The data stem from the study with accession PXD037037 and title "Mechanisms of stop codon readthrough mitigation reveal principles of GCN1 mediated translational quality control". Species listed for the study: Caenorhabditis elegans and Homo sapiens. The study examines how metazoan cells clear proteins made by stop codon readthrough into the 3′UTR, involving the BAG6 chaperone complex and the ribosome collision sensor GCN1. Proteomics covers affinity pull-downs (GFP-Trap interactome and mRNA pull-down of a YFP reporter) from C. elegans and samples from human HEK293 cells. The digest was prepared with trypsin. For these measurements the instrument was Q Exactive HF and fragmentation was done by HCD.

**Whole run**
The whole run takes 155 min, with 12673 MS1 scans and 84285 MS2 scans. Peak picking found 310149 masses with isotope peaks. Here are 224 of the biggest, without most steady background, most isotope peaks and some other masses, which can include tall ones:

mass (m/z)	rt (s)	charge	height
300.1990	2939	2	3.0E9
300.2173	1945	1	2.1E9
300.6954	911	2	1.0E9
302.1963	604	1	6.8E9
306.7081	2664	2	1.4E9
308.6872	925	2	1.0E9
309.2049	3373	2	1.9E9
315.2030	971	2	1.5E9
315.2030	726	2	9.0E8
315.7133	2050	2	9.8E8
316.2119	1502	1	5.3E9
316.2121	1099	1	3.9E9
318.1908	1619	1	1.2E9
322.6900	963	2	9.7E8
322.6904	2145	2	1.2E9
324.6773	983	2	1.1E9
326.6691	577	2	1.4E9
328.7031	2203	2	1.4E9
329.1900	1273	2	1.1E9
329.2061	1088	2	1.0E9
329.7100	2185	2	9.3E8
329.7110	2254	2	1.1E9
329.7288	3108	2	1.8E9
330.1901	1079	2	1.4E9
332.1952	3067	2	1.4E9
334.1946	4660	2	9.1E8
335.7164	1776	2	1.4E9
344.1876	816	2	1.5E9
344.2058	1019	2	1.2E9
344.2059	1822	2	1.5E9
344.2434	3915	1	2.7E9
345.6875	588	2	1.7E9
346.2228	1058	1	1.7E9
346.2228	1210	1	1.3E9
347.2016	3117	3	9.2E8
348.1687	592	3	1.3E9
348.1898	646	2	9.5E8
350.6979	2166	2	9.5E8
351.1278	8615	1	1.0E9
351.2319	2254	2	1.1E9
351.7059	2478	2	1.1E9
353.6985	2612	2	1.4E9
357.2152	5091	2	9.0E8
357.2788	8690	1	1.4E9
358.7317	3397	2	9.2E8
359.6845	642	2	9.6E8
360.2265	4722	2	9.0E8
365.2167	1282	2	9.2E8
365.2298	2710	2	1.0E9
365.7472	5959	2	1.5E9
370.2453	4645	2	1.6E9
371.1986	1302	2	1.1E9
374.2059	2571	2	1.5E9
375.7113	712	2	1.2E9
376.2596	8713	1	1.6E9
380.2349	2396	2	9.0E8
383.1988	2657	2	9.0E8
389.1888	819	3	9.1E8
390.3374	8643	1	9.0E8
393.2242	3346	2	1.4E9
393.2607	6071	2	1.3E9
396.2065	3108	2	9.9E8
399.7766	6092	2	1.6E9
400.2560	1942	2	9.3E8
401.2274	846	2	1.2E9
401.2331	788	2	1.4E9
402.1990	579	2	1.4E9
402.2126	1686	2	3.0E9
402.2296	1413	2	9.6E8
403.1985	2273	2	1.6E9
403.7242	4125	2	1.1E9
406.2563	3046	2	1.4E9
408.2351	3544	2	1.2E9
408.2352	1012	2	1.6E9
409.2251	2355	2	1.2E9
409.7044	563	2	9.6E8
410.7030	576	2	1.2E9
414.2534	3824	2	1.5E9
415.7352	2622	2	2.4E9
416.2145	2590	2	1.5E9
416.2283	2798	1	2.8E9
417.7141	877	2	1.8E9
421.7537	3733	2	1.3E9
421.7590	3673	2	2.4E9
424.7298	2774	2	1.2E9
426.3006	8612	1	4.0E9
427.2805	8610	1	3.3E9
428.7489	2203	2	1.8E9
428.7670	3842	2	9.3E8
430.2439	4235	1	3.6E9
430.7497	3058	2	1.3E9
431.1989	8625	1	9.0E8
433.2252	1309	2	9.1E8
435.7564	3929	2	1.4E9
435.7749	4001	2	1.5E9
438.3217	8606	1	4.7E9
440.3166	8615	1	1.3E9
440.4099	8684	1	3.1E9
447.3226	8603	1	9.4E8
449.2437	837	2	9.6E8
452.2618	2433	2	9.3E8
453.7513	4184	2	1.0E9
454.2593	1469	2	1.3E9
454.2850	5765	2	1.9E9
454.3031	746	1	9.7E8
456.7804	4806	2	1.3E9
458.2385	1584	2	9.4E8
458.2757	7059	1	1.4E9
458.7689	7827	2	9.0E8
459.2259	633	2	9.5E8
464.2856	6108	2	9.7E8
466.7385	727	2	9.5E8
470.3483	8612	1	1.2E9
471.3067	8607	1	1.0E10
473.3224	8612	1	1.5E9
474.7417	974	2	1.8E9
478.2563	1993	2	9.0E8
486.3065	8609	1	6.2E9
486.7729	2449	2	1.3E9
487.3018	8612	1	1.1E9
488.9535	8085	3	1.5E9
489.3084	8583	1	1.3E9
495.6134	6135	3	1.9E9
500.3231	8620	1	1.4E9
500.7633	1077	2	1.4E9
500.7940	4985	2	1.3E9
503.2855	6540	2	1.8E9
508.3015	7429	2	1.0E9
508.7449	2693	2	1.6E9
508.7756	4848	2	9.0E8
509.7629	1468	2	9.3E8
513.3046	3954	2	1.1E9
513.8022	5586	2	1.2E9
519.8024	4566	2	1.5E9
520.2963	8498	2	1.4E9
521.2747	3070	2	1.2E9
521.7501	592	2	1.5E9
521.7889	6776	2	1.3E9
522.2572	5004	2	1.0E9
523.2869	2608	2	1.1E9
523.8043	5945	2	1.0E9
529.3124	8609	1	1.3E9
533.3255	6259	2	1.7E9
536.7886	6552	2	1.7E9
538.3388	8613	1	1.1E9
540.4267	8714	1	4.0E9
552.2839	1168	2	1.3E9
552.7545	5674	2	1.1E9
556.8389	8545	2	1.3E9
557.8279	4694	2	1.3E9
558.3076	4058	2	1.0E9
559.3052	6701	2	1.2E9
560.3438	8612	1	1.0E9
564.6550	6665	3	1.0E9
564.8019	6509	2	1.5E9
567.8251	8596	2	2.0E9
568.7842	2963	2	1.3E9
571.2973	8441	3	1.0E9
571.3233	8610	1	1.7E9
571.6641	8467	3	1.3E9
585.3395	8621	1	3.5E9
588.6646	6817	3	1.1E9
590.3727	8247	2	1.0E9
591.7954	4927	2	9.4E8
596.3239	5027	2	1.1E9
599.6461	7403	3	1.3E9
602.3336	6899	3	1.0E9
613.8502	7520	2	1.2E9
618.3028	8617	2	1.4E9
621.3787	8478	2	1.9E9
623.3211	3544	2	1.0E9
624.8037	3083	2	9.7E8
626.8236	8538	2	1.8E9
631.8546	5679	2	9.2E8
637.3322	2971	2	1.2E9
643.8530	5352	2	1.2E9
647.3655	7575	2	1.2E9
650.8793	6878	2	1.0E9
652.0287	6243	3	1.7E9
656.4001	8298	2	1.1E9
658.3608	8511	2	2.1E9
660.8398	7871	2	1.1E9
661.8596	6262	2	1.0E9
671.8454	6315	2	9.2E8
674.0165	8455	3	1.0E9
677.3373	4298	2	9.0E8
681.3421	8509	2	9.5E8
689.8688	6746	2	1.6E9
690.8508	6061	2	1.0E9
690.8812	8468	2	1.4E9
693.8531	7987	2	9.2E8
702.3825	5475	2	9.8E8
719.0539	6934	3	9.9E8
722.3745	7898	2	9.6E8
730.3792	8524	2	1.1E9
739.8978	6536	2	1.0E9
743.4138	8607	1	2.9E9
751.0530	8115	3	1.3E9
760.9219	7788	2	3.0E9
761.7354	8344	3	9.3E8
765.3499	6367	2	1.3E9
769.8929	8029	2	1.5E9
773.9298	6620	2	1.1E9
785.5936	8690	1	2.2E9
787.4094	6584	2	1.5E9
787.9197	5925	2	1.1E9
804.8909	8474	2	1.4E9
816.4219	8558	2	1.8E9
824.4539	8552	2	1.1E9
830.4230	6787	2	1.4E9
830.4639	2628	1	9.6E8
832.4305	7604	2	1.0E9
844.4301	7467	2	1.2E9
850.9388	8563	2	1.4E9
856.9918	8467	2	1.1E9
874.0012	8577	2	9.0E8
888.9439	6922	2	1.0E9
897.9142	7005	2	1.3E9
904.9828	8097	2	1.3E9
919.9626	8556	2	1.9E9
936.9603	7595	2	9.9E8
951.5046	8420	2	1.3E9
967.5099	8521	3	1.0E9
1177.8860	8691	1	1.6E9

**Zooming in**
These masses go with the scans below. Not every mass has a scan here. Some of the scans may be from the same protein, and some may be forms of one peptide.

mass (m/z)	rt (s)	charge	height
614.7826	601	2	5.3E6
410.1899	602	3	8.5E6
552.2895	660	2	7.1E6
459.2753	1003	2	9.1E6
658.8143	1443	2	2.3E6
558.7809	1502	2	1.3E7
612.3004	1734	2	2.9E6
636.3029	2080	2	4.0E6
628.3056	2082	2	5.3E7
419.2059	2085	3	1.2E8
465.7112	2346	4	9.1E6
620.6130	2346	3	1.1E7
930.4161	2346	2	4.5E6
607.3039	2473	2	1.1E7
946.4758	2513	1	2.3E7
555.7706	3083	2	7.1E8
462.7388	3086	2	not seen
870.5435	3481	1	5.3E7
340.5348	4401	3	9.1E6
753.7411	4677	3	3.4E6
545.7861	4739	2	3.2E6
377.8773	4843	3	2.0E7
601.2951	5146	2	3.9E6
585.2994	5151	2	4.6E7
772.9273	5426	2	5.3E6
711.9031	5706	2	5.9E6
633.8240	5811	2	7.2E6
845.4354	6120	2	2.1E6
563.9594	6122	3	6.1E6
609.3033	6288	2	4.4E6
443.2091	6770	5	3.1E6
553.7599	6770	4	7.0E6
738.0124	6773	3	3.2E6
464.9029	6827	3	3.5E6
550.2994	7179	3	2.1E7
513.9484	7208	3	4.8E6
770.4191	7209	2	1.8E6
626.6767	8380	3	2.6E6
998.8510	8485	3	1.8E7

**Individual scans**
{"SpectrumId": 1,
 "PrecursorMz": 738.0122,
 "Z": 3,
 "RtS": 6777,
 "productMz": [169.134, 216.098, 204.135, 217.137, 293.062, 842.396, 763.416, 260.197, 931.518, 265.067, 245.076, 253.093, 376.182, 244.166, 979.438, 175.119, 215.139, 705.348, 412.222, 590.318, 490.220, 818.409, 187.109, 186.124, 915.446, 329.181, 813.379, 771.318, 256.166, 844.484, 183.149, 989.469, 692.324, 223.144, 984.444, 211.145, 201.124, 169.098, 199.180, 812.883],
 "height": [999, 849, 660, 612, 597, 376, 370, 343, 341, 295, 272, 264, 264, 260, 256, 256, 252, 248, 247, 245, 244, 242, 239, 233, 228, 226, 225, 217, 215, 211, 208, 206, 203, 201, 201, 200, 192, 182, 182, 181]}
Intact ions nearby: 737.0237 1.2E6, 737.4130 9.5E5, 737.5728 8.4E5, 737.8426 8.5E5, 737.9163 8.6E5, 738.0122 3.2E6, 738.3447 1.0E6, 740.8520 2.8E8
Proposed peptide: LMDEVHDVFHFHDTLGDGK
Match probability: 0.90
Other candidates: none
Protein: EF-hand domain-containing protein (mlc-7, Q69Z12)
Marked peaks:
186.124	y2-H2O
187.109	y2-NH3
204.135	y2
217.137	a2
376.182	y4
590.318	y6
705.348	y7
812.883	y14^2
813.379	y14^2 M+1
842.396	y8
984.444	y17^2
989.469	y9

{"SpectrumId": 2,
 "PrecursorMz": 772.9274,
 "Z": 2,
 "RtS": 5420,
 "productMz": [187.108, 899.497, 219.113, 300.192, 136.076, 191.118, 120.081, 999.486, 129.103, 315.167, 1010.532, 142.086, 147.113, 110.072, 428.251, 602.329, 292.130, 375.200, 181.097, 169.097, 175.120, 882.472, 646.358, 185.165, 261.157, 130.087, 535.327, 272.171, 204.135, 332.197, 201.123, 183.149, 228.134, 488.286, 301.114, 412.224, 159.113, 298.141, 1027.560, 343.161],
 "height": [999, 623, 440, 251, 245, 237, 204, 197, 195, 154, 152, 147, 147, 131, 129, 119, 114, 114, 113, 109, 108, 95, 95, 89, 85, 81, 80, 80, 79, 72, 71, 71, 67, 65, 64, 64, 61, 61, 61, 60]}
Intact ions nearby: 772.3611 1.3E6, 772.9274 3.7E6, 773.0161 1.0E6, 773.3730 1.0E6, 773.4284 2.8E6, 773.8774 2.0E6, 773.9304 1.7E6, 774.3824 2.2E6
Proposed peptide: AFLK[+58.0055]QPTVNLNNK
Match probability: 0.75
Other candidates: something else 0.25
Protein: Small ribosomal subunit protein uS17 (rps-11, Q20206), if the peptide is right
Marked peaks:
120.081	imm. F
129.103	y1-H2O
130.087	y1-NH3
147.113	y1
191.118	a2
201.123	internal TV
219.113	b2
228.134	internal NL
261.157	y2
300.192	internal LK[+58.0055]
315.167	internal K[+58.0055]Q
332.197	b3
375.200	y3
412.224	internal K[+58.0055]QP
428.251	internal LK[+58.0055]Q
488.286	y4
602.329	y5
646.358	b5
882.472	y8-NH3
899.497	y8
1010.532	y9-NH3
1027.560	y9

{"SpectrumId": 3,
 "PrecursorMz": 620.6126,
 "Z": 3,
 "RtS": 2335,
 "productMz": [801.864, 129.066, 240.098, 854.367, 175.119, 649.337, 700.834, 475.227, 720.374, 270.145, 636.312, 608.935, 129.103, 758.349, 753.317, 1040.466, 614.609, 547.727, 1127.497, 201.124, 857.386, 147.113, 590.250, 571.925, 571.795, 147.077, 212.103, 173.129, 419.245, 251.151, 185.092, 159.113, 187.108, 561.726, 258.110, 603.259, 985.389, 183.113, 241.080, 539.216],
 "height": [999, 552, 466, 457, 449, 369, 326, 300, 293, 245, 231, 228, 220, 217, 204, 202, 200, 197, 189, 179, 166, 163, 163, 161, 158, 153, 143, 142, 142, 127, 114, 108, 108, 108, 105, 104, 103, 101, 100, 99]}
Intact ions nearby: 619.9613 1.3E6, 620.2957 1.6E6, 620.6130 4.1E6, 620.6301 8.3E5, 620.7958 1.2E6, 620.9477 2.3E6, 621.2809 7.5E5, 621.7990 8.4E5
Proposed peptide: EQSDEEREHATELMR
Match probability: 0.99
Other candidates: none
Protein: Ferritin (ftn-2, Q9TYS3)
Marked peaks:
175.119	y1
240.098	b2-H2O
241.080	b2-NH3
258.110	b2
419.245	y3
561.726	b9-H2O^2
571.795	y9^2
614.609	prec-H2O^3
636.312	y10^2
649.337	y5
700.834	y11^2
720.374	y6
758.349	y12^2
801.864	y13^2
857.386	y14-NH3^2
985.389	b8-H2O
Probably mixed in: ISSVTYDGQDR, 2+, precursor 620.79. Ions: b2 201.124, y4 475.227, y6 753.317, y7 854.367, y9 1040.466, y10 1127.497

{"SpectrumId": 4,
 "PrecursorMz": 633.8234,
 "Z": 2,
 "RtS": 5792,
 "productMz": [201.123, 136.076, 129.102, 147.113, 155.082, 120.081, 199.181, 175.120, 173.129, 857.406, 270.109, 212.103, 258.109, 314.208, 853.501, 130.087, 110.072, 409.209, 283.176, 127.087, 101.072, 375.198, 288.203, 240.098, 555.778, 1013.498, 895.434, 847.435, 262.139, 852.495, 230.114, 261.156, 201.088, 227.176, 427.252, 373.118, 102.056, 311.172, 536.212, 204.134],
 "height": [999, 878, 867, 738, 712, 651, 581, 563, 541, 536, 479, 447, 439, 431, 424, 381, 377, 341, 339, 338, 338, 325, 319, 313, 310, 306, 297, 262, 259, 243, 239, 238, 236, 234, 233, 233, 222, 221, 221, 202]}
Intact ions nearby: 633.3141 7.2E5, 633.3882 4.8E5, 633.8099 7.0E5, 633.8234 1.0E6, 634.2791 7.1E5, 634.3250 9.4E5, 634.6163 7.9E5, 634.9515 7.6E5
Proposed peptide: VGPGVGEYVFDK
Match probability: 0.99
Other candidates: none
Protein: Ferritin (ftn-2, Q9TYS3)
Marked peaks:
102.056	imm. E
120.081	imm. F
129.102	a2
130.087	y1-NH3
136.076	imm. Y
147.113	y1
212.103	internal GPG
262.139	y2
283.176	a4
311.172	b4
409.209	y3
555.778	y10^2
857.406	y7
1013.498	y9

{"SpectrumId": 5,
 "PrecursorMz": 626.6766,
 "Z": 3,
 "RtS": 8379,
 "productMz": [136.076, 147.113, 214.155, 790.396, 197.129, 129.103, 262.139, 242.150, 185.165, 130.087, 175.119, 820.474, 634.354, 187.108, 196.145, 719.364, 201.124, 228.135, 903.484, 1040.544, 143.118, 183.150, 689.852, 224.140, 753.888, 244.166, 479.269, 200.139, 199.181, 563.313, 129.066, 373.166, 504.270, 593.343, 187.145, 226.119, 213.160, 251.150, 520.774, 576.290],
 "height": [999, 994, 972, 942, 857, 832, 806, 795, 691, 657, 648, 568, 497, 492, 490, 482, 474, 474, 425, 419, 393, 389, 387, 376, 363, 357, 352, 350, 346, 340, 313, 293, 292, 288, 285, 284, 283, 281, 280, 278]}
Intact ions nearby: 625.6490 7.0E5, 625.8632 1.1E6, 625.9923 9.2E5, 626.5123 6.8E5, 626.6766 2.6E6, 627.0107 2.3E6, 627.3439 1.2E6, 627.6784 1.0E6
Proposed peptide: QLLQQVQHIASQLEDK
Match probability: 0.99
Other candidates: none
Protein: FERM domain-containing protein (tln-1, G5EGK1)
Marked peaks:
129.103	y1-H2O
130.087	y1-NH3
147.113	y1
200.139	internal QV-CO
214.155	a2
224.140	b2-H2O
228.135	internal QV
242.150	b2
251.150	internal HI
262.139	y2
373.166	y3-H2O
479.269	b8-H2O^2
504.270	y4
520.774	y9^2
576.290	y10-NH3^2
593.343	b5-H2O
689.852	y12-NH3^2
719.364	y6
753.888	y13-NH3^2
790.396	y7
820.474	b7-H2O
903.484	y8
1040.544	y9

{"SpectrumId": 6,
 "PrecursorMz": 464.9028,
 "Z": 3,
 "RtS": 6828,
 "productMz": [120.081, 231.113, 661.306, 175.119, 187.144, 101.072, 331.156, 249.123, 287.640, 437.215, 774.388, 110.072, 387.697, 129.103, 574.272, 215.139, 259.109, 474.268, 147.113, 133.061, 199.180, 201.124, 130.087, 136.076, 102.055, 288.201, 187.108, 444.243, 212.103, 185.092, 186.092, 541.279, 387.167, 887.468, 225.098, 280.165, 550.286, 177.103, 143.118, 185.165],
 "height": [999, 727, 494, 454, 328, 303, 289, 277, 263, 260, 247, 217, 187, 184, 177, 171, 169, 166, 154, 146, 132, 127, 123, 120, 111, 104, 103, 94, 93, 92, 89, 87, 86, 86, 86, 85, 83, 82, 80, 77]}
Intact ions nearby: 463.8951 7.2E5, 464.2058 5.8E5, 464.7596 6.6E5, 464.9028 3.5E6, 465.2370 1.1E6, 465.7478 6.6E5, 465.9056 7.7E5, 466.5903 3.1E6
Proposed peptide: EFQTLLSHFDR
Match probability: 0.99
Other candidates: none
Protein: EF-hand domain-containing protein (mlc-7, Q69Z12)
Marked peaks:
101.072	imm. Q
102.055	a1
110.072	imm. H
120.081	imm. F
175.119	y1
187.144	internal TL-CO
201.124	internal LS
215.139	internal TL
225.098	internal SH
249.123	a2
259.109	b2-H2O
287.640	y4^2
331.156	y5^2
387.167	b3-H2O
387.697	y6^2
437.215	y3
444.243	y7^2
574.272	y4
661.306	y5
774.388	y6
887.468	y7

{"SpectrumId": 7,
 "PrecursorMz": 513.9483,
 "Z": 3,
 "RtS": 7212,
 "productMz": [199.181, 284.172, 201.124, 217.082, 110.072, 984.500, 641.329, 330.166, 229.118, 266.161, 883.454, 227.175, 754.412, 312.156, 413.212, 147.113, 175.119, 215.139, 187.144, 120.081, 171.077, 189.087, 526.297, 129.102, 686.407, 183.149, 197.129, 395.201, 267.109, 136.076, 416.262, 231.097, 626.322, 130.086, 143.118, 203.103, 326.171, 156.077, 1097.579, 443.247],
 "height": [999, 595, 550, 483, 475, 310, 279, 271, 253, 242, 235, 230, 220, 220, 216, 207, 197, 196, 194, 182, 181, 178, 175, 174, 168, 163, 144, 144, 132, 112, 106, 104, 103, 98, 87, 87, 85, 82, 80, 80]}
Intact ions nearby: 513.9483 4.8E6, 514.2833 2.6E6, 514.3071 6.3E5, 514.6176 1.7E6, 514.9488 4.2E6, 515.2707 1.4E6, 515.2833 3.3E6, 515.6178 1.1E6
Proposed peptide: LLTDLTEIDLEHK
Match probability: 0.99
Other candidates: none
Protein: Mitochondrial Ribosomal Protein, Small (mrps-22, Q9U3Q0)
Marked peaks:
110.072	imm. H
129.102	y1-H2O
130.086	y1-NH3
147.113	y1
187.144	internal LT-CO
189.087	internal TD-CO
197.129	internal LT-H2O
199.181	a2
201.124	internal DL-CO
203.103	internal TE-CO
215.139	internal LT
217.082	internal TD
227.175	b2
229.118	internal DL
231.097	internal TE
266.161	y2-H2O
267.109	internal EH
284.172	y2
312.156	y5-H2O^2
330.166	internal LTD
395.201	y3-H2O
413.212	y3
443.247	b4
526.297	y4
641.329	y5
754.412	y6
883.454	y7
984.500	y8
1097.579	y9

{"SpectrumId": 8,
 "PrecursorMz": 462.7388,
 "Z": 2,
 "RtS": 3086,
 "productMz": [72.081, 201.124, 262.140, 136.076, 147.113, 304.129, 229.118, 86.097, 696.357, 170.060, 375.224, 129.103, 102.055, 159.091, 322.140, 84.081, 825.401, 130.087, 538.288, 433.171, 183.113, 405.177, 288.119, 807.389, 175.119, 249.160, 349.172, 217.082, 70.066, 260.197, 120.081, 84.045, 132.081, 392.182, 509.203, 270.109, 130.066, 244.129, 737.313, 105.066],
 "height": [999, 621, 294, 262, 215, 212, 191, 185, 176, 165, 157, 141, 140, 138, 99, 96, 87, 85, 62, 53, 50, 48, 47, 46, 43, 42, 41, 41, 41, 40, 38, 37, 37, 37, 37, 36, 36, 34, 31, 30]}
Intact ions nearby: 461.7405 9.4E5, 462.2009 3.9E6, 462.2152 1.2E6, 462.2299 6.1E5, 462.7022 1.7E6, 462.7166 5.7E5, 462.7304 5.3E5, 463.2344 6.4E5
Proposed peptide: VEGTYIDK
Match probability: 0.99
Other candidates: none
Protein: Small ribosomal subunit protein uS17 (rps-11, Q20206)
Marked peaks:
72.081	imm. V
84.045	imm. E-H2O
84.081	imm. K-NH3
86.097	imm. L/I
102.055	imm. E
129.103	y1-H2O
130.087	y1-NH3
136.076	imm. Y
147.113	y1
201.124	a2
229.118	b2
244.129	y2-H2O
262.140	y2
270.109	internal EGT-H2O
288.119	internal EGT
304.129	internal GTY-H2O
322.140	internal GTY
375.224	y3
392.182	internal YID
538.288	y4
696.357	y6
807.389	y7-H2O
825.401	y7

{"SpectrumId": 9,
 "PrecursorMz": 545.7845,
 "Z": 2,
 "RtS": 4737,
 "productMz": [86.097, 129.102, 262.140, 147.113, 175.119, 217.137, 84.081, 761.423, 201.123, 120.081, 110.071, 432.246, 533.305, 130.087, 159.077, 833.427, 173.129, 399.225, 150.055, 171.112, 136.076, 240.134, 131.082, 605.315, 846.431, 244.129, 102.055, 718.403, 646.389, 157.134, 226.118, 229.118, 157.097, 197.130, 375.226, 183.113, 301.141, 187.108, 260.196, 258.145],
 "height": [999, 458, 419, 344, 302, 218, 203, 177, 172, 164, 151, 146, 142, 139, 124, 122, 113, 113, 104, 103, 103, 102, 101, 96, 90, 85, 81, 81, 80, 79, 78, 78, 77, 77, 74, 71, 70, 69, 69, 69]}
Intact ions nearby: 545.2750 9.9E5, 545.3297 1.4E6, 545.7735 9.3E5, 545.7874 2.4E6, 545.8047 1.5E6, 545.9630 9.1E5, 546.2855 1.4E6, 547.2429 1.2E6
Proposed peptide: GTVDISELEK
Match probability: 0.98
Other candidates: none
Protein: ABC1 atypical kinase-like domain-containing protein (CELE_Y32H12A.7, A0A8S4QBT6)
Marked peaks:
84.081	imm. K-NH3
86.097	imm. L/I
102.055	imm. E
129.102	y1-H2O
130.087	y1-NH3
131.082	a2
147.113	y1
159.077	b2
240.134	b3-H2O
258.145	b3
605.315	y5
718.403	y6
833.427	y7

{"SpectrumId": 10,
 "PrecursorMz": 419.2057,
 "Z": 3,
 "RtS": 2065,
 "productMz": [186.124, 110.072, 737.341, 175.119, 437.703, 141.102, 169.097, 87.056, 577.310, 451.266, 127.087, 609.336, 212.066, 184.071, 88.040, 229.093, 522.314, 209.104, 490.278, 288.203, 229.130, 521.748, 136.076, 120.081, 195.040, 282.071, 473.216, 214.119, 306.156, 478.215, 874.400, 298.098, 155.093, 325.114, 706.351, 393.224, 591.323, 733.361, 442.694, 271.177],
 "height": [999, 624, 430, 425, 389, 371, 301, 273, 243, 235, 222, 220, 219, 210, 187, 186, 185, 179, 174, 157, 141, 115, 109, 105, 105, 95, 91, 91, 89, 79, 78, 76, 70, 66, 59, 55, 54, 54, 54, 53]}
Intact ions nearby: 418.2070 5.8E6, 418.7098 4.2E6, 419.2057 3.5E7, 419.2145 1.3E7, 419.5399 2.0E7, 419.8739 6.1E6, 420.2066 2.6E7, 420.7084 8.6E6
Proposed peptide: NVPAHC[+57.0215]SPAFR
Match probability: 0.99
Other candidates: none
Protein: Small ribosomal subunit protein uS17 (rps-11, Q20206)
Marked peaks:
87.056	a1
110.072	imm. H
120.081	imm. F
141.102	internal PA-CO
169.097	internal PA
175.119	y1
186.124	a2
209.104	internal AH
214.119	b2
298.098	internal HC[+57.0215]
306.156	internal PAH
393.224	y3
437.703	y7^2
490.278	y4
521.748	y9^2
577.310	y5
737.341	y6
874.400	y7

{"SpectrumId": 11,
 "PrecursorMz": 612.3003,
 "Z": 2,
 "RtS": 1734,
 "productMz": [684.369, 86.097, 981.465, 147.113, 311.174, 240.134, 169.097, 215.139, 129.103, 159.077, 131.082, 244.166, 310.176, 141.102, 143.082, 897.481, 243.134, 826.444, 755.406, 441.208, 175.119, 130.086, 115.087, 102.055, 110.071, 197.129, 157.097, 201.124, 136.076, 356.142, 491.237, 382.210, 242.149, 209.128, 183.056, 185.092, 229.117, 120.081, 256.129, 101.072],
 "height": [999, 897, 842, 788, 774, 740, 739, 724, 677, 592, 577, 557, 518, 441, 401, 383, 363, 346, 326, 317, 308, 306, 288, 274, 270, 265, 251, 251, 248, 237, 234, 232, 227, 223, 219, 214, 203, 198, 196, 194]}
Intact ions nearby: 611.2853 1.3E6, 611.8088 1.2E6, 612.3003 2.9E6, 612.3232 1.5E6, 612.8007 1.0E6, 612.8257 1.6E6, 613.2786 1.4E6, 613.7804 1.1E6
Proposed peptide: LEGSEEERFK
Match probability: 0.60
Other candidates: something else 0.40
Protein: Alpha-(1,6)-fucosyltransferase (fut-8, G5EFE7), if the peptide is right
Marked peaks:
86.097	imm. L/I
102.055	imm. E
120.081	imm. F
129.103	y1-H2O
130.086	y1-NH3
147.113	y1
215.139	a2
243.134	b2
491.237	y8^2
981.465	y8

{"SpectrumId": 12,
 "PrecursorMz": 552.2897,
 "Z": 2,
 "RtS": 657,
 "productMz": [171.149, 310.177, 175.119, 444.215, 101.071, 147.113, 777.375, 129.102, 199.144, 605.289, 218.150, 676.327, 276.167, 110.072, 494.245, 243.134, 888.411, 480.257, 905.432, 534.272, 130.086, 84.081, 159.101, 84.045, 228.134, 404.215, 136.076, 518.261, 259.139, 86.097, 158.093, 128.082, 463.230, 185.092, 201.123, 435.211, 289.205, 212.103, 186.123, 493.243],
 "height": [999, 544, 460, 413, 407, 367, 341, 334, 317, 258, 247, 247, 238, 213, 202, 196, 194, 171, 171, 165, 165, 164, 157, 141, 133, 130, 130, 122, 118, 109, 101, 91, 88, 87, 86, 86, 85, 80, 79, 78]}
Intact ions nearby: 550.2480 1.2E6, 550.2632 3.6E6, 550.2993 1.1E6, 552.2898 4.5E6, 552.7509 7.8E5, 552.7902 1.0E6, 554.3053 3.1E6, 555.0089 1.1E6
Proposed peptide: VVQTASNGEAK
Match probability: 0.99
Other candidates: none
Protein: Uncharacterized protein ZK632.9 (ZK632.9, P34654)
Marked peaks:
84.045	imm. E-H2O
84.081	imm. K-NH3
101.071	imm. Q
129.102	y1-H2O
130.086	y1-NH3
147.113	y1
171.149	a2
199.144	b2
201.123	y2-NH3
218.150	y2
228.134	internal VQ
310.177	b3-NH3
404.215	y4
444.215	y9-H2O^2
494.245	y10-NH3^2
518.261	y5
605.289	y6
676.327	y7
777.375	y8
888.411	y9-NH3
905.432	y9

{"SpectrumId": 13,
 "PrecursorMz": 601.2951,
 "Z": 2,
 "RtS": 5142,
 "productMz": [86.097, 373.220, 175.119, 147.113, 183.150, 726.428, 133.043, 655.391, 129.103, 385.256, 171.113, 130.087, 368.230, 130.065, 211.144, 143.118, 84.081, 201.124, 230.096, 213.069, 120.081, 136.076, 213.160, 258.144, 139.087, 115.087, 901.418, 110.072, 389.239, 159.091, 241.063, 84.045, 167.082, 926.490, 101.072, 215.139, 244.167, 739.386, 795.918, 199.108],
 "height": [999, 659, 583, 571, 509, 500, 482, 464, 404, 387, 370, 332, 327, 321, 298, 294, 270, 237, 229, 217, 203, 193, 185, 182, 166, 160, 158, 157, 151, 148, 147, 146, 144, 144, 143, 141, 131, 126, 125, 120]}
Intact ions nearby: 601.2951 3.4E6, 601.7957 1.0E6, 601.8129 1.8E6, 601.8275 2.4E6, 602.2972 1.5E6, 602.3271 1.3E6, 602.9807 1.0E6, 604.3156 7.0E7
Proposed peptide: C[+57.0215]PW[+31.9898]AGNVPIR
Match probability: 0.40
Other candidates: something else 0.60
Protein: Small ribosomal subunit protein uS17 (rps-11, Q20206), if the peptide is right
Marked peaks:
86.097	imm. L/I
133.043	a1
159.091	imm. W
175.119	y1
230.096	a2
368.230	y3-NH3
385.256	y3
655.391	y6
726.428	y7

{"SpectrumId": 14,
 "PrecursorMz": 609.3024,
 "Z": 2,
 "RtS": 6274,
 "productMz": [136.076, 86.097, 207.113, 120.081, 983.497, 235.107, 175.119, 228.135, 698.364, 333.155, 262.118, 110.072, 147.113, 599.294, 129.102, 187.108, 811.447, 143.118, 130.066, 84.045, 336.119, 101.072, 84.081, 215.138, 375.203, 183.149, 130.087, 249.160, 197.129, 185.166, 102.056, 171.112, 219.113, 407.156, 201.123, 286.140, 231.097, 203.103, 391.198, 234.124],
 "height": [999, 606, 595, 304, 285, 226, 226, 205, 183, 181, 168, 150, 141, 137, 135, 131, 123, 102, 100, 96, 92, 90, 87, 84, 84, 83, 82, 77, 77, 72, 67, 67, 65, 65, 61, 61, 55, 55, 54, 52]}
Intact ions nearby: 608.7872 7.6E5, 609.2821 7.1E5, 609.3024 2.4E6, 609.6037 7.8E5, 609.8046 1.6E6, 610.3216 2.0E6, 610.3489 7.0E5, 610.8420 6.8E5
Proposed peptide: AYGDIVYNFR
Match probability: 0.99
Other candidates: none
Protein: D-aspartate oxidase 2 (ddo-2, Q19564) (or a close relative)
Marked peaks:
86.097	imm. L/I
120.081	imm. F
136.076	imm. Y
175.119	y1
207.113	a2
234.124	internal NF-CO
235.107	b2
262.118	internal NF
286.140	internal GDI
336.119	internal YGD
407.156	b4
599.294	y4
698.364	y5
811.447	y6
983.497	y8

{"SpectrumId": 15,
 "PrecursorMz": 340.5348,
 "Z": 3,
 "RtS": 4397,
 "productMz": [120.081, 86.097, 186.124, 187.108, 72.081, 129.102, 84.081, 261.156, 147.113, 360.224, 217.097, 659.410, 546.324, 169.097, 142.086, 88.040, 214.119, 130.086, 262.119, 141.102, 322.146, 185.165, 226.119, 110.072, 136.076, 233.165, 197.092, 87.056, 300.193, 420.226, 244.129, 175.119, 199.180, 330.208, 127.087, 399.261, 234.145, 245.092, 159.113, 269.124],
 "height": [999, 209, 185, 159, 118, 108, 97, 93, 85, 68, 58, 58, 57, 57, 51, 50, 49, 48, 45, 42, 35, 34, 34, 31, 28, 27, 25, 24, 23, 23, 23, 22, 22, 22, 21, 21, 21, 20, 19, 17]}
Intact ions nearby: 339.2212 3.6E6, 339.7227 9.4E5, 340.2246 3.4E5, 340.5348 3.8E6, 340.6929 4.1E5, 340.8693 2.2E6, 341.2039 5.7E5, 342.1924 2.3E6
Proposed peptide: FNVLK[+58.0055]VNK
Match probability: 0.75
Other candidates: something else 0.25
Protein: Small ribosomal subunit protein uS17 (rps-11, Q20206), if the peptide is right
Marked peaks:
72.081	imm. V
84.081	imm. K-NH3
86.097	imm. L/I
87.056	imm. N
120.081	imm. F
129.102	y1-H2O
130.086	y1-NH3
147.113	y1
186.124	internal NV-CO
214.119	internal NV
244.129	y2-NH3
245.092	b2-NH3
261.156	y2
262.119	b2
300.193	internal LK[+58.0055]
330.208	y5^2
360.224	y3
399.261	internal VLK[+58.0055]
546.324	y4
659.410	y5

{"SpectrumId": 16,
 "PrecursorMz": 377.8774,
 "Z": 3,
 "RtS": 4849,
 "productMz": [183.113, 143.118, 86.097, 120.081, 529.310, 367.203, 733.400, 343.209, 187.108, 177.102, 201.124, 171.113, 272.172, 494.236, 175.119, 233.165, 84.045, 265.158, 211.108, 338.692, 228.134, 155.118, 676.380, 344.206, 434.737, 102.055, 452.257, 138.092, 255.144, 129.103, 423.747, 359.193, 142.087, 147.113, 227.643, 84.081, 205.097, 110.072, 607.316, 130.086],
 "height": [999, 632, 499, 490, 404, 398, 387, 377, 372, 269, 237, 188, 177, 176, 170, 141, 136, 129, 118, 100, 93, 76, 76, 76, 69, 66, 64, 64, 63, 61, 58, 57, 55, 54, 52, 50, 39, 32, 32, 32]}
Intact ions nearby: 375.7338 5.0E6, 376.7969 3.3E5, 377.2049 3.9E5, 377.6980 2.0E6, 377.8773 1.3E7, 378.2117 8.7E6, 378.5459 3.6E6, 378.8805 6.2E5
Proposed peptide: EVGLGFK[+58.0055]APR
Match probability: 0.75
Other candidates: something else 0.25
Protein: Small ribosomal subunit protein uS17 (rps-11, Q20206), if the peptide is right
Marked peaks:
84.045	imm. E-H2O
86.097	imm. L/I
102.055	a1
120.081	imm. F
143.118	internal GL-CO
171.113	internal GL
175.119	y1
177.102	internal GF-CO
201.124	a2
205.097	internal GF
211.108	b2-H2O
228.134	internal GLG
255.144	y2-NH3
265.158	y4^2
272.172	y2
338.692	y5^2
343.209	y3
367.203	y6^2
423.747	y7^2
452.257	y8^2
529.310	y4
676.380	y5
733.400	y6

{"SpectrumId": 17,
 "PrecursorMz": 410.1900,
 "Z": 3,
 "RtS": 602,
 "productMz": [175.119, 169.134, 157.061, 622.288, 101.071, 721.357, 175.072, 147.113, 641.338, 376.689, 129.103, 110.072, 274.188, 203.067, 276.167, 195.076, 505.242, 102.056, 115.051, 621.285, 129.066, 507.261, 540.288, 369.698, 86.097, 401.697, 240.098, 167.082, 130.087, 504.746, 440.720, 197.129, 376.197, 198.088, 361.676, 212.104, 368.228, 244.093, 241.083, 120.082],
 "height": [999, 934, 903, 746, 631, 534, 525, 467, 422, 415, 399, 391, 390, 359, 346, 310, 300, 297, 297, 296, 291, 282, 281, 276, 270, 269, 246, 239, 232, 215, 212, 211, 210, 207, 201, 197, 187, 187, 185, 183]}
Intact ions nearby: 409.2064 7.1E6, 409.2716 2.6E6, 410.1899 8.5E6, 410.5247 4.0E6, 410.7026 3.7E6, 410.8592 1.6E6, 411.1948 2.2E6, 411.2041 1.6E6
Proposed peptide: SDQEQTEHVR
Match probability: 0.98
Other candidates: none
Protein: Mitochondrial Ribosomal Protein, Small (mrps-22, Q9U3Q0)
Marked peaks:
101.071	imm. Q
102.056	imm. E
110.072	imm. H
175.072	a2
175.119	y1
203.067	b2
274.188	y2
376.197	y6-H2O^2
376.689	y6-NH3^2
440.720	y7-H2O^2
504.746	y8-H2O^2
505.242	y8-NH3^2
540.288	y4
641.338	y5

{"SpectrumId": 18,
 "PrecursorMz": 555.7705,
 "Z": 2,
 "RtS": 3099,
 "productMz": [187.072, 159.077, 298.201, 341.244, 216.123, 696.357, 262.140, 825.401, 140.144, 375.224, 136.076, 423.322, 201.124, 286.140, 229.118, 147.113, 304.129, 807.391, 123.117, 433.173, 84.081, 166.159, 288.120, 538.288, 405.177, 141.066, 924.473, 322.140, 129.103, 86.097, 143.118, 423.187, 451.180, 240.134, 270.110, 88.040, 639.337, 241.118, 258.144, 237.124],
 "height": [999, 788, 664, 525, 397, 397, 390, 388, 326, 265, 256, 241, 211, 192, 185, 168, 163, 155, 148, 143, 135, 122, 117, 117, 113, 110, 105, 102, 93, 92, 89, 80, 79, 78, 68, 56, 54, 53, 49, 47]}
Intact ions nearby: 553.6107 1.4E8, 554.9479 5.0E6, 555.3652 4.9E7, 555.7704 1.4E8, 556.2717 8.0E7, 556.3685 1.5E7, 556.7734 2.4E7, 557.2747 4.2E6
Relative to scan 8, the neutral mass is about 186.06 Da heavier. Recurring here: that scan's y1, y2, y3, y4, y6 and y7.
Proposed peptide: DAVEGTYIDK
Match probability: 0.99
Other candidates: none
Protein: Small ribosomal subunit protein uS17 (rps-11, Q20206)
Marked peaks:
84.081	imm. K-NH3
86.097	imm. L/I
88.040	a1
129.103	y1-H2O
136.076	imm. Y
147.113	y1
159.077	a2
187.072	b2
201.124	internal VE-CO
229.118	internal VE
258.144	a3
262.140	y2
270.110	internal EGT-H2O
286.140	b3
288.120	internal EGT
304.129	internal GTY-H2O
322.140	internal GTY
375.224	y3
451.180	internal EGTY
538.288	y4
639.337	y5
696.357	y6
807.391	y7-H2O
825.401	y7
924.473	y8

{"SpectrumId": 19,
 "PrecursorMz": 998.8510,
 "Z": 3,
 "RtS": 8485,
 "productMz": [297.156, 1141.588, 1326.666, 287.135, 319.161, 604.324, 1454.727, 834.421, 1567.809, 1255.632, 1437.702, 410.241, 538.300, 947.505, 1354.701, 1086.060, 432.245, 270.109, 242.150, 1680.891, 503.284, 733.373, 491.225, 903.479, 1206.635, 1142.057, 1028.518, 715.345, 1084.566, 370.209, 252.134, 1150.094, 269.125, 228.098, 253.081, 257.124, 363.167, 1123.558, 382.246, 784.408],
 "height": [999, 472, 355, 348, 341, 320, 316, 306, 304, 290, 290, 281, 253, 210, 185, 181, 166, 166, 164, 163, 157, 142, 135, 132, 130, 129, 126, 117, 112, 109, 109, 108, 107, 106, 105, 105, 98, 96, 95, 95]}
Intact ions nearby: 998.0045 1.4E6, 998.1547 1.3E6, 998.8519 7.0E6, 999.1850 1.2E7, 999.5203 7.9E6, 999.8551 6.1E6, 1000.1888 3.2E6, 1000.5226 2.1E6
Proposed peptide: NATPAQLQSFQQLIQANGHLTETALDGK
Match probability: 0.99
Other candidates: none
Protein: SXP/RAL-2 family protein Ani s 5-like cation-binding domain-containing protein (srlf-1, Q17698)
Marked peaks:
242.150	internal QL
257.124	internal QQ
269.125	b3-H2O
270.109	b3-NH3
287.135	b3
297.156	internal PAQ
319.161	y3
363.167	internal QSF
370.209	internal QLQ
410.241	internal PAQL
432.245	y4
491.225	internal QSFQ
503.284	y5
538.300	internal PAQLQ
733.373	y7
784.408	y15^2
834.421	y8
947.505	y9
1084.566	y10
1086.060	y20^2
1141.588	y11
1150.094	y21^2
1206.635	y22^2
1255.632	y12
1326.666	y13
1354.701	y25^2
1437.702	y14-NH3
1454.727	y14
1567.809	y15
1680.891	y16

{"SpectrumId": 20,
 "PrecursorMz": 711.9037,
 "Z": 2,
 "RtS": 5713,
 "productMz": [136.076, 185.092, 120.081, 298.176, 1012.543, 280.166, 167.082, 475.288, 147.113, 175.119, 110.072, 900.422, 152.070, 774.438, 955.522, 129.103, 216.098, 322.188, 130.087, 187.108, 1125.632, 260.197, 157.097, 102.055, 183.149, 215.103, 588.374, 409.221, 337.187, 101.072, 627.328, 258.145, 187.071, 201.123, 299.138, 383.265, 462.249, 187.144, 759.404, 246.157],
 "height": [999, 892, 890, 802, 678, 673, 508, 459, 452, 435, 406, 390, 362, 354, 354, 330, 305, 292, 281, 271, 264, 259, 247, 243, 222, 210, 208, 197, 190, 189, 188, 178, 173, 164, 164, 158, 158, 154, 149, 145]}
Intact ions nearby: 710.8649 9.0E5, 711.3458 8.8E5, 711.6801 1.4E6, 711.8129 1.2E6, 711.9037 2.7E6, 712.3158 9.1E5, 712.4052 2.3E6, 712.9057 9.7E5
Proposed peptide: PSILGPVQQEVQK
Match probability: 0.99
Other candidates: none
Protein: Alpha-(1,6)-fucosyltransferase (fut-8, G5EFE7)
Marked peaks:
101.072	imm. Q
102.055	imm. E
129.103	y1-H2O
130.087	y1-NH3
147.113	y1
157.097	a2
167.082	b2-H2O
185.092	b2
201.123	internal SI
258.145	y2-NH3
280.166	b3-H2O
298.176	b3
759.404	y6
955.522	y8
1012.543	y9
1125.632	y10

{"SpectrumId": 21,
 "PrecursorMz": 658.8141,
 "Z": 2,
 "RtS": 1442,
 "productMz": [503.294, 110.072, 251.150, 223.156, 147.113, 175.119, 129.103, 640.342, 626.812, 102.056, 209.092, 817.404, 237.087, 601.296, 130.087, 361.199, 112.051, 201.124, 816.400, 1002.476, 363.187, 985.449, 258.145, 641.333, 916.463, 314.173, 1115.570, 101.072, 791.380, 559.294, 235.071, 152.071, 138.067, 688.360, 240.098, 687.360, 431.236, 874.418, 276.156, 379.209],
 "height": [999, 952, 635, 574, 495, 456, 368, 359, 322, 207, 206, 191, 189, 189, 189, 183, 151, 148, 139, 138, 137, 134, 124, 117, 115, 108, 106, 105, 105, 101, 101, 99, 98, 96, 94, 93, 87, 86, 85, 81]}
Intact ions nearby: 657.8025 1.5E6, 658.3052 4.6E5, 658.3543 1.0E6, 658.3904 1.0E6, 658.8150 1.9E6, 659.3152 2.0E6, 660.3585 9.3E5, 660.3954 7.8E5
Proposed peptide: HLQM[+15.9949]GLEESEK
Match probability: 0.99
Other candidates: none
Protein: EF-hand domain-containing protein (mlc-7, Q69Z12)
Marked peaks:
101.072	imm. Q
102.056	imm. E
110.072	imm. H
129.103	y1-H2O
130.087	y1-NH3
147.113	y1
223.156	a2
251.150	b2
258.145	y2-H2O
276.156	y2
361.199	b3-H2O
363.187	y3
379.209	b3
626.812	prec-CH4SO^2
791.380	y7
874.418	y8-CH4SO
1002.476	y9-CH4SO

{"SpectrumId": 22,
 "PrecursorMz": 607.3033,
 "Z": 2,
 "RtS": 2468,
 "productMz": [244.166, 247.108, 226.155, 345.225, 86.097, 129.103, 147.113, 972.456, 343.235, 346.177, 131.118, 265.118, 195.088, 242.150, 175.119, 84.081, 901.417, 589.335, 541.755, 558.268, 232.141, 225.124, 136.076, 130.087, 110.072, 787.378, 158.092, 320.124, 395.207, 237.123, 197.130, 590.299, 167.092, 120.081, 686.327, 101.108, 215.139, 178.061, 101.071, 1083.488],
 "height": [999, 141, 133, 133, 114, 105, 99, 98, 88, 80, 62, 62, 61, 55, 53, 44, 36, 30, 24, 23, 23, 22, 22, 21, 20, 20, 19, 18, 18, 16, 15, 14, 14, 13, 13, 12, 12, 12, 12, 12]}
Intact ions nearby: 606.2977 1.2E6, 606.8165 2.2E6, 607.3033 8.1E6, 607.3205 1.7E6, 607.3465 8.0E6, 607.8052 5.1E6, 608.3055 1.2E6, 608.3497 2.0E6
Proposed peptide: LQANTQYYGR
Match probability: 0.99
Other candidates: none
Protein: Proteasome subunit alpha type-1 (pas-6, O44156)
Marked peaks:
86.097	imm. L/I
101.071	imm. Q
136.076	imm. Y
158.092	y1-NH3
175.119	y1
225.124	b2-NH3
232.141	y2
242.150	b2
395.207	y3
541.755	y9-H2O^2
558.268	y4
686.327	y5
787.378	y6
901.417	y7
972.456	y8
1083.488	y9-NH3

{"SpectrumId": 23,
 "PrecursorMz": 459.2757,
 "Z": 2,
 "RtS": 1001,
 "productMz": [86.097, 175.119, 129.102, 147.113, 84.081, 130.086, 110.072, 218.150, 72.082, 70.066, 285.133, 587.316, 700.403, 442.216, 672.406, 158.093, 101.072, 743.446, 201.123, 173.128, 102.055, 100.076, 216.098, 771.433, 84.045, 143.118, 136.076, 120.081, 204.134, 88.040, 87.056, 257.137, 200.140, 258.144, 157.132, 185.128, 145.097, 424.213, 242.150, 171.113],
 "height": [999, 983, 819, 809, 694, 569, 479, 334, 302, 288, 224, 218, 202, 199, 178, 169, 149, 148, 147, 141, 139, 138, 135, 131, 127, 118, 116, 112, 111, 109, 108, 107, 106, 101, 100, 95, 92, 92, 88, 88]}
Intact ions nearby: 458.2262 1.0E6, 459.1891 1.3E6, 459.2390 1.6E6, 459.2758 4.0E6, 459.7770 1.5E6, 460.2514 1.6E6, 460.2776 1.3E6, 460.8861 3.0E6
Proposed peptide: LRDTTLAK
Match probability: 0.60
Other candidates: TLRESLAK 0.05; something else 0.35
Protein: Small integral membrane protein 15 (C48B6.10, Q95ZM3), if the peptide is right
Marked peaks under the best match:
84.081	imm. K-NH3
86.097	imm. L/I
88.040	imm. D
129.102	y1-H2O
130.086	y1-NH3
147.113	y1
200.140	y2-H2O
201.123	y2-NH3
218.150	y2
587.316	b5
672.406	a6
700.403	b6
743.446	a7
771.433	b7

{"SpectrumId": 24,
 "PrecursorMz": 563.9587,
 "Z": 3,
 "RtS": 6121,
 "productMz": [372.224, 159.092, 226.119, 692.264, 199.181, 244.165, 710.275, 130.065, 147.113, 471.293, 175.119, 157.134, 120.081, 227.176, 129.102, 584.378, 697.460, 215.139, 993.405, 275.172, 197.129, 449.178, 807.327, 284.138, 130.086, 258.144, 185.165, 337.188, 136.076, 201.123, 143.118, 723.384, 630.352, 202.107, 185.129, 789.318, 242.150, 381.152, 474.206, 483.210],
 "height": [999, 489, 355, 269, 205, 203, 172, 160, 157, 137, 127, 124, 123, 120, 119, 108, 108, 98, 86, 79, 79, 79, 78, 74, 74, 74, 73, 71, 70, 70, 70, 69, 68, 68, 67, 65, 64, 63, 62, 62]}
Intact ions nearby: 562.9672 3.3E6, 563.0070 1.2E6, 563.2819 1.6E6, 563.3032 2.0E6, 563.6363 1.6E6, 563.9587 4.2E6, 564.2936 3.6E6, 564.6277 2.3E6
Proposed peptide: EAEHQDPWLLVPQK
Match probability: 0.99
Other candidates: none
Protein: ABC1 atypical kinase-like domain-containing protein (CELE_Y32H12A.7, A0A8S4QBT6)
Marked peaks:
129.102	y1-H2O
130.086	y1-NH3
147.113	y1
159.092	imm. W
197.129	internal VP
199.181	internal LL-CO
226.119	internal PQ
227.176	internal LL
258.144	y2-NH3
275.172	y2
284.138	internal PW
372.224	y3
381.152	internal HQD
449.178	b4-H2O
471.293	y4
584.378	y5
692.264	b6-H2O
697.460	y6
710.275	b6
789.318	b7-H2O
807.327	b7
993.405	b8

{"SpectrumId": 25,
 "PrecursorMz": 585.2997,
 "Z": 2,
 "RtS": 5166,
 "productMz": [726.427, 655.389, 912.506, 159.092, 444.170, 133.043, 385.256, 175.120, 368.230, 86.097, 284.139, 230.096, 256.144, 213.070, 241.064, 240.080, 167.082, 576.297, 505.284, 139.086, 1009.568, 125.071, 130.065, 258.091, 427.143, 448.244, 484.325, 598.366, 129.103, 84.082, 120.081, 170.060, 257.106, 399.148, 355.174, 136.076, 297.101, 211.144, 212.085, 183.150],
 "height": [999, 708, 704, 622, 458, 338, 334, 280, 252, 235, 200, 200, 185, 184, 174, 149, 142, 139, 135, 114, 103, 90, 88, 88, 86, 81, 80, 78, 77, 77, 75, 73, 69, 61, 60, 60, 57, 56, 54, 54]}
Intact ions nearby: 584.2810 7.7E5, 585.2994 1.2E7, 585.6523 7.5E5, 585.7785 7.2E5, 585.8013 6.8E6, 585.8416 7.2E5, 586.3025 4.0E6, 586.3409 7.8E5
Proposed peptide: C[+57.0215]PWAGNVPIR
Match probability: 0.99
Other candidates: none
Protein: Small ribosomal subunit protein uS17 (rps-11, Q20206)
Marked peaks:
86.097	imm. L/I
133.043	a1
159.092	imm. W
175.120	y1
183.150	internal PI-CO
211.144	internal PI
230.096	a2
240.080	b2-H2O
256.144	internal PW-CO
258.091	b2
284.139	internal PW
355.174	internal PWA
368.230	y3-NH3
385.256	y3
444.170	b3
448.244	y8-NH3^2
484.325	y4
505.284	y9^2
576.297	prec-H2O^2
598.366	y5
655.389	y6
726.427	y7
912.506	y8
1009.568	y9

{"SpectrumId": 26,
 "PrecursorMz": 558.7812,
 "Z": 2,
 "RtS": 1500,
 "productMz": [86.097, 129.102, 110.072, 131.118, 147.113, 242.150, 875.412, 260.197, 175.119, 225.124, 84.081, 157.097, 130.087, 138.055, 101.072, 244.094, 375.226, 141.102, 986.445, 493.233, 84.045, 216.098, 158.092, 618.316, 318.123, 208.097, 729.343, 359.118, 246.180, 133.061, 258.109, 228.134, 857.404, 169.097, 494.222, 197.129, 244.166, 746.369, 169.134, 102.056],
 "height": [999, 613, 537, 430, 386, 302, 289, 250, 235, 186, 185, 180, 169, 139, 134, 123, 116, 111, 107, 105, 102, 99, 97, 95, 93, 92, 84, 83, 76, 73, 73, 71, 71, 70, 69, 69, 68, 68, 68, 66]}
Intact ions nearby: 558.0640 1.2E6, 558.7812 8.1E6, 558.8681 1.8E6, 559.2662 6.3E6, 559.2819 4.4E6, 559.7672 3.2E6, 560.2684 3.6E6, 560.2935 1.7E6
Proposed peptide: LQEQNEDLK
Match probability: 0.99
Other candidates: none
Protein: Alpha-(1,6)-fucosyltransferase (fut-8, G5EFE7)
Marked peaks:
84.045	imm. E-H2O
84.081	imm. K-NH3
86.097	imm. L/I
101.072	imm. Q
102.056	imm. E
129.102	y1-H2O
130.087	y1-NH3
147.113	y1
216.098	internal NE-CO
225.124	b2-NH3
242.150	b2
244.094	internal NE
258.109	internal QE
260.197	y2
359.118	internal NED
375.226	y3
493.233	y8-H2O^2
618.316	y5
729.343	y6-NH3
746.369	y6
857.404	y7-H2O
875.412	y7
986.445	y8-NH3

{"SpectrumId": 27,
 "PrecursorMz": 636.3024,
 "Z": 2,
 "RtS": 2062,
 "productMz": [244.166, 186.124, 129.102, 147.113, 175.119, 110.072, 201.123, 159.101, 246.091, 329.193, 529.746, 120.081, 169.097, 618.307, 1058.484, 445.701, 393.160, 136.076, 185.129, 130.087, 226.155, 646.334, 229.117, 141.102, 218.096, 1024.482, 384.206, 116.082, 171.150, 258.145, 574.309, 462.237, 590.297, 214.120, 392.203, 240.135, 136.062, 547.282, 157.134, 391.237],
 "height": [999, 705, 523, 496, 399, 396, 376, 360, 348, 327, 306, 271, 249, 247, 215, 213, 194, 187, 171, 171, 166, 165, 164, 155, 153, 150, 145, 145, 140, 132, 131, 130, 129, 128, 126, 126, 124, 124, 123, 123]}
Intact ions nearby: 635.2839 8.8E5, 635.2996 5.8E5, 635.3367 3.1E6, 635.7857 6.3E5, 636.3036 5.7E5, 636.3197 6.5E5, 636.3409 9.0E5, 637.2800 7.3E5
Proposed peptide: unassigned

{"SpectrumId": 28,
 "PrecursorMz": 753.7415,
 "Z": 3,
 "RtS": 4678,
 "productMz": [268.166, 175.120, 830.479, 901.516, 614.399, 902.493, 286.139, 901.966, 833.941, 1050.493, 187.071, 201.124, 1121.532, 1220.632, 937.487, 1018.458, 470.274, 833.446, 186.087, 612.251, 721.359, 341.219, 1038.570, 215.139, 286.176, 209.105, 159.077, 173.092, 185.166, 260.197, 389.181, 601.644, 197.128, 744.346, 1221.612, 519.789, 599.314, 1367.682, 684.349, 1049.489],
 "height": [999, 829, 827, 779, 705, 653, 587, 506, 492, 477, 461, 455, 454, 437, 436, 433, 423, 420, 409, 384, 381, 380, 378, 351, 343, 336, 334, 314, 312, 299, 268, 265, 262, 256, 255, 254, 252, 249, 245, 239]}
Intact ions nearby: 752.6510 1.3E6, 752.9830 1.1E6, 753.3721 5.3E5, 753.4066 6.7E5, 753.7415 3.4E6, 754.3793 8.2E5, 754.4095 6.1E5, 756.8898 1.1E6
Proposed peptide: ATLVAHGQIGSGQHATDGLVAVR selected as M+1
Match probability: 0.99
Other candidates: none
Protein: FERM domain-containing protein (tln-1, G5EGK1)
Marked peaks:
173.092	b2
175.120	y1
186.087	internal GQ
197.128	internal TL-H2O
209.105	internal AH
215.139	internal TL
268.166	b3-H2O
286.139	internal DGL
286.176	b3
341.219	internal GLVA
519.789	y10^2
614.399	y6
684.349	y14^2
830.479	y8
833.446	y17^2
833.941	y17^2 M+1
901.516	y9
901.966	y18^2
937.487	y19^2
1038.570	y10
1220.632	b13
1367.682	y14

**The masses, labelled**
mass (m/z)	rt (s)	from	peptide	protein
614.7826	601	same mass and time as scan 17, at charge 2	SDQEQTEHVR	mrps-22
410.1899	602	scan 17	SDQEQTEHVR	mrps-22
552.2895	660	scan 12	VVQTASNGEAK	ZK632.9
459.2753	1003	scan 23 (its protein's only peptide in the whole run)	LRDTTLAK (uncertain)	C48B6.10, if the peptide is right (rests on one peptide)
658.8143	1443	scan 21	HLQM[+15.9949]GLEESEK	mlc-7
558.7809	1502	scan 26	LQEQNEDLK	fut-8
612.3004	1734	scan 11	LEGSEEERFK (uncertain)	fut-8, if the peptide is right
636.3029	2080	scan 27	unassigned	-
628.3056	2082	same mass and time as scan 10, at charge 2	NVPAHC[+57.0215]SPAFR	rps-11
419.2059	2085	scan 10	NVPAHC[+57.0215]SPAFR	rps-11
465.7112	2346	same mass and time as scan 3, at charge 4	EQSDEEREHATELMR	ftn-2
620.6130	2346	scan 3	EQSDEEREHATELMR	ftn-2
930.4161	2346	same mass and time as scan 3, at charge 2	EQSDEEREHATELMR	ftn-2
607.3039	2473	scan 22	LQANTQYYGR	pas-6
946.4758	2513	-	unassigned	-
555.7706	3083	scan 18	DAVEGTYIDK	rps-11
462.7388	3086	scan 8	VEGTYIDK	rps-11
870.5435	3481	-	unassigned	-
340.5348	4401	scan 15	FNVLK[+58.0055]VNK (uncertain)	rps-11, if the peptide is right
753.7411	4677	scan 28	ATLVAHGQIGSGQHATDGLVAVR selected as M+1	tln-1
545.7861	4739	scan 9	GTVDISELEK	ABC1 atypical kinase-like domain-containing protein (A0A8S4QBT6)
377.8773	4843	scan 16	EVGLGFK[+58.0055]APR (uncertain)	rps-11, if the peptide is right
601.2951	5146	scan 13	C[+57.0215]PW[+31.9898]AGNVPIR (only a guess)	rps-11, if the peptide is right
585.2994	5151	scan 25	C[+57.0215]PWAGNVPIR	rps-11
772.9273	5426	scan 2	AFLK[+58.0055]QPTVNLNNK (uncertain)	rps-11, if the peptide is right
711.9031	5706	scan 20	PSILGPVQQEVQK	fut-8
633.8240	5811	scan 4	VGPGVGEYVFDK	ftn-2
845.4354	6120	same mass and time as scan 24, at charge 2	EAEHQDPWLLVPQK	ABC1 atypical kinase-like domain-containing protein (A0A8S4QBT6)
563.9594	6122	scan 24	EAEHQDPWLLVPQK	ABC1 atypical kinase-like domain-containing protein (A0A8S4QBT6)
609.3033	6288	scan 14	AYGDIVYNFR	ddo-2 (or a close relative)
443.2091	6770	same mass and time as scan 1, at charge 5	LMDEVHDVFHFHDTLGDGK	mlc-7
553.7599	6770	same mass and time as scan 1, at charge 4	LMDEVHDVFHFHDTLGDGK	mlc-7
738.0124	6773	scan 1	LMDEVHDVFHFHDTLGDGK	mlc-7
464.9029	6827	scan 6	EFQTLLSHFDR	mlc-7
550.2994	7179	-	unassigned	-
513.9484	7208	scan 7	LLTDLTEIDLEHK	mrps-22
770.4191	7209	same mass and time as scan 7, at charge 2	LLTDLTEIDLEHK	mrps-22
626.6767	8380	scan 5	QLLQQVQHIASQLEDK	tln-1
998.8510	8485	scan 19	NATPAQLQSFQQLIQANGHLTETALDGK	srlf-1

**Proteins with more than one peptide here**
- Scans 1, 6 and 21: 3 peptides of EF-hand domain-containing protein (mlc-7, Q69Z12). These scans cover residues 6-24, 83-93 and 143-153 of its 153 residues.
- Scans 3 and 4: 2 peptides of Ferritin (ftn-2, Q9TYS3). These scans cover residues 53-67 and 154-165 of its 170 residues.
- Scans 5 and 28: 2 peptides of FERM domain-containing protein (tln-1, G5EGK1). These scans cover residues 457-479 and 1711-1726 of its 2553 residues.
- Scans 7 and 17: 2 peptides of Mitochondrial Ribosomal Protein, Small (mrps-22, Q9U3Q0). These scans cover residues 50-62 and 327-336 of its 418 residues.
- Scans 8, 10, 18 and 25: 4 peptides of Small ribosomal subunit protein uS17 (rps-11, Q20206). These scans cover residues 46-55, 57-66 and 105-115 of its 155 residues. Scans 2, 13, 15 and 16 may belong here too.
- Scans 9 and 24: 2 peptides of ABC1 atypical kinase-like domain-containing protein (CELE_Y32H12A.7, A0A8S4QBT6). These scans cover residues 48-61 and 213-222 of its 582 residues.
- Scans 20 and 26: 2 peptides of Alpha-(1,6)-fucosyltransferase (fut-8, G5EFE7). These scans cover residues 47-55 and 101-113 of its 559 residues. Scan 11 may belong here too.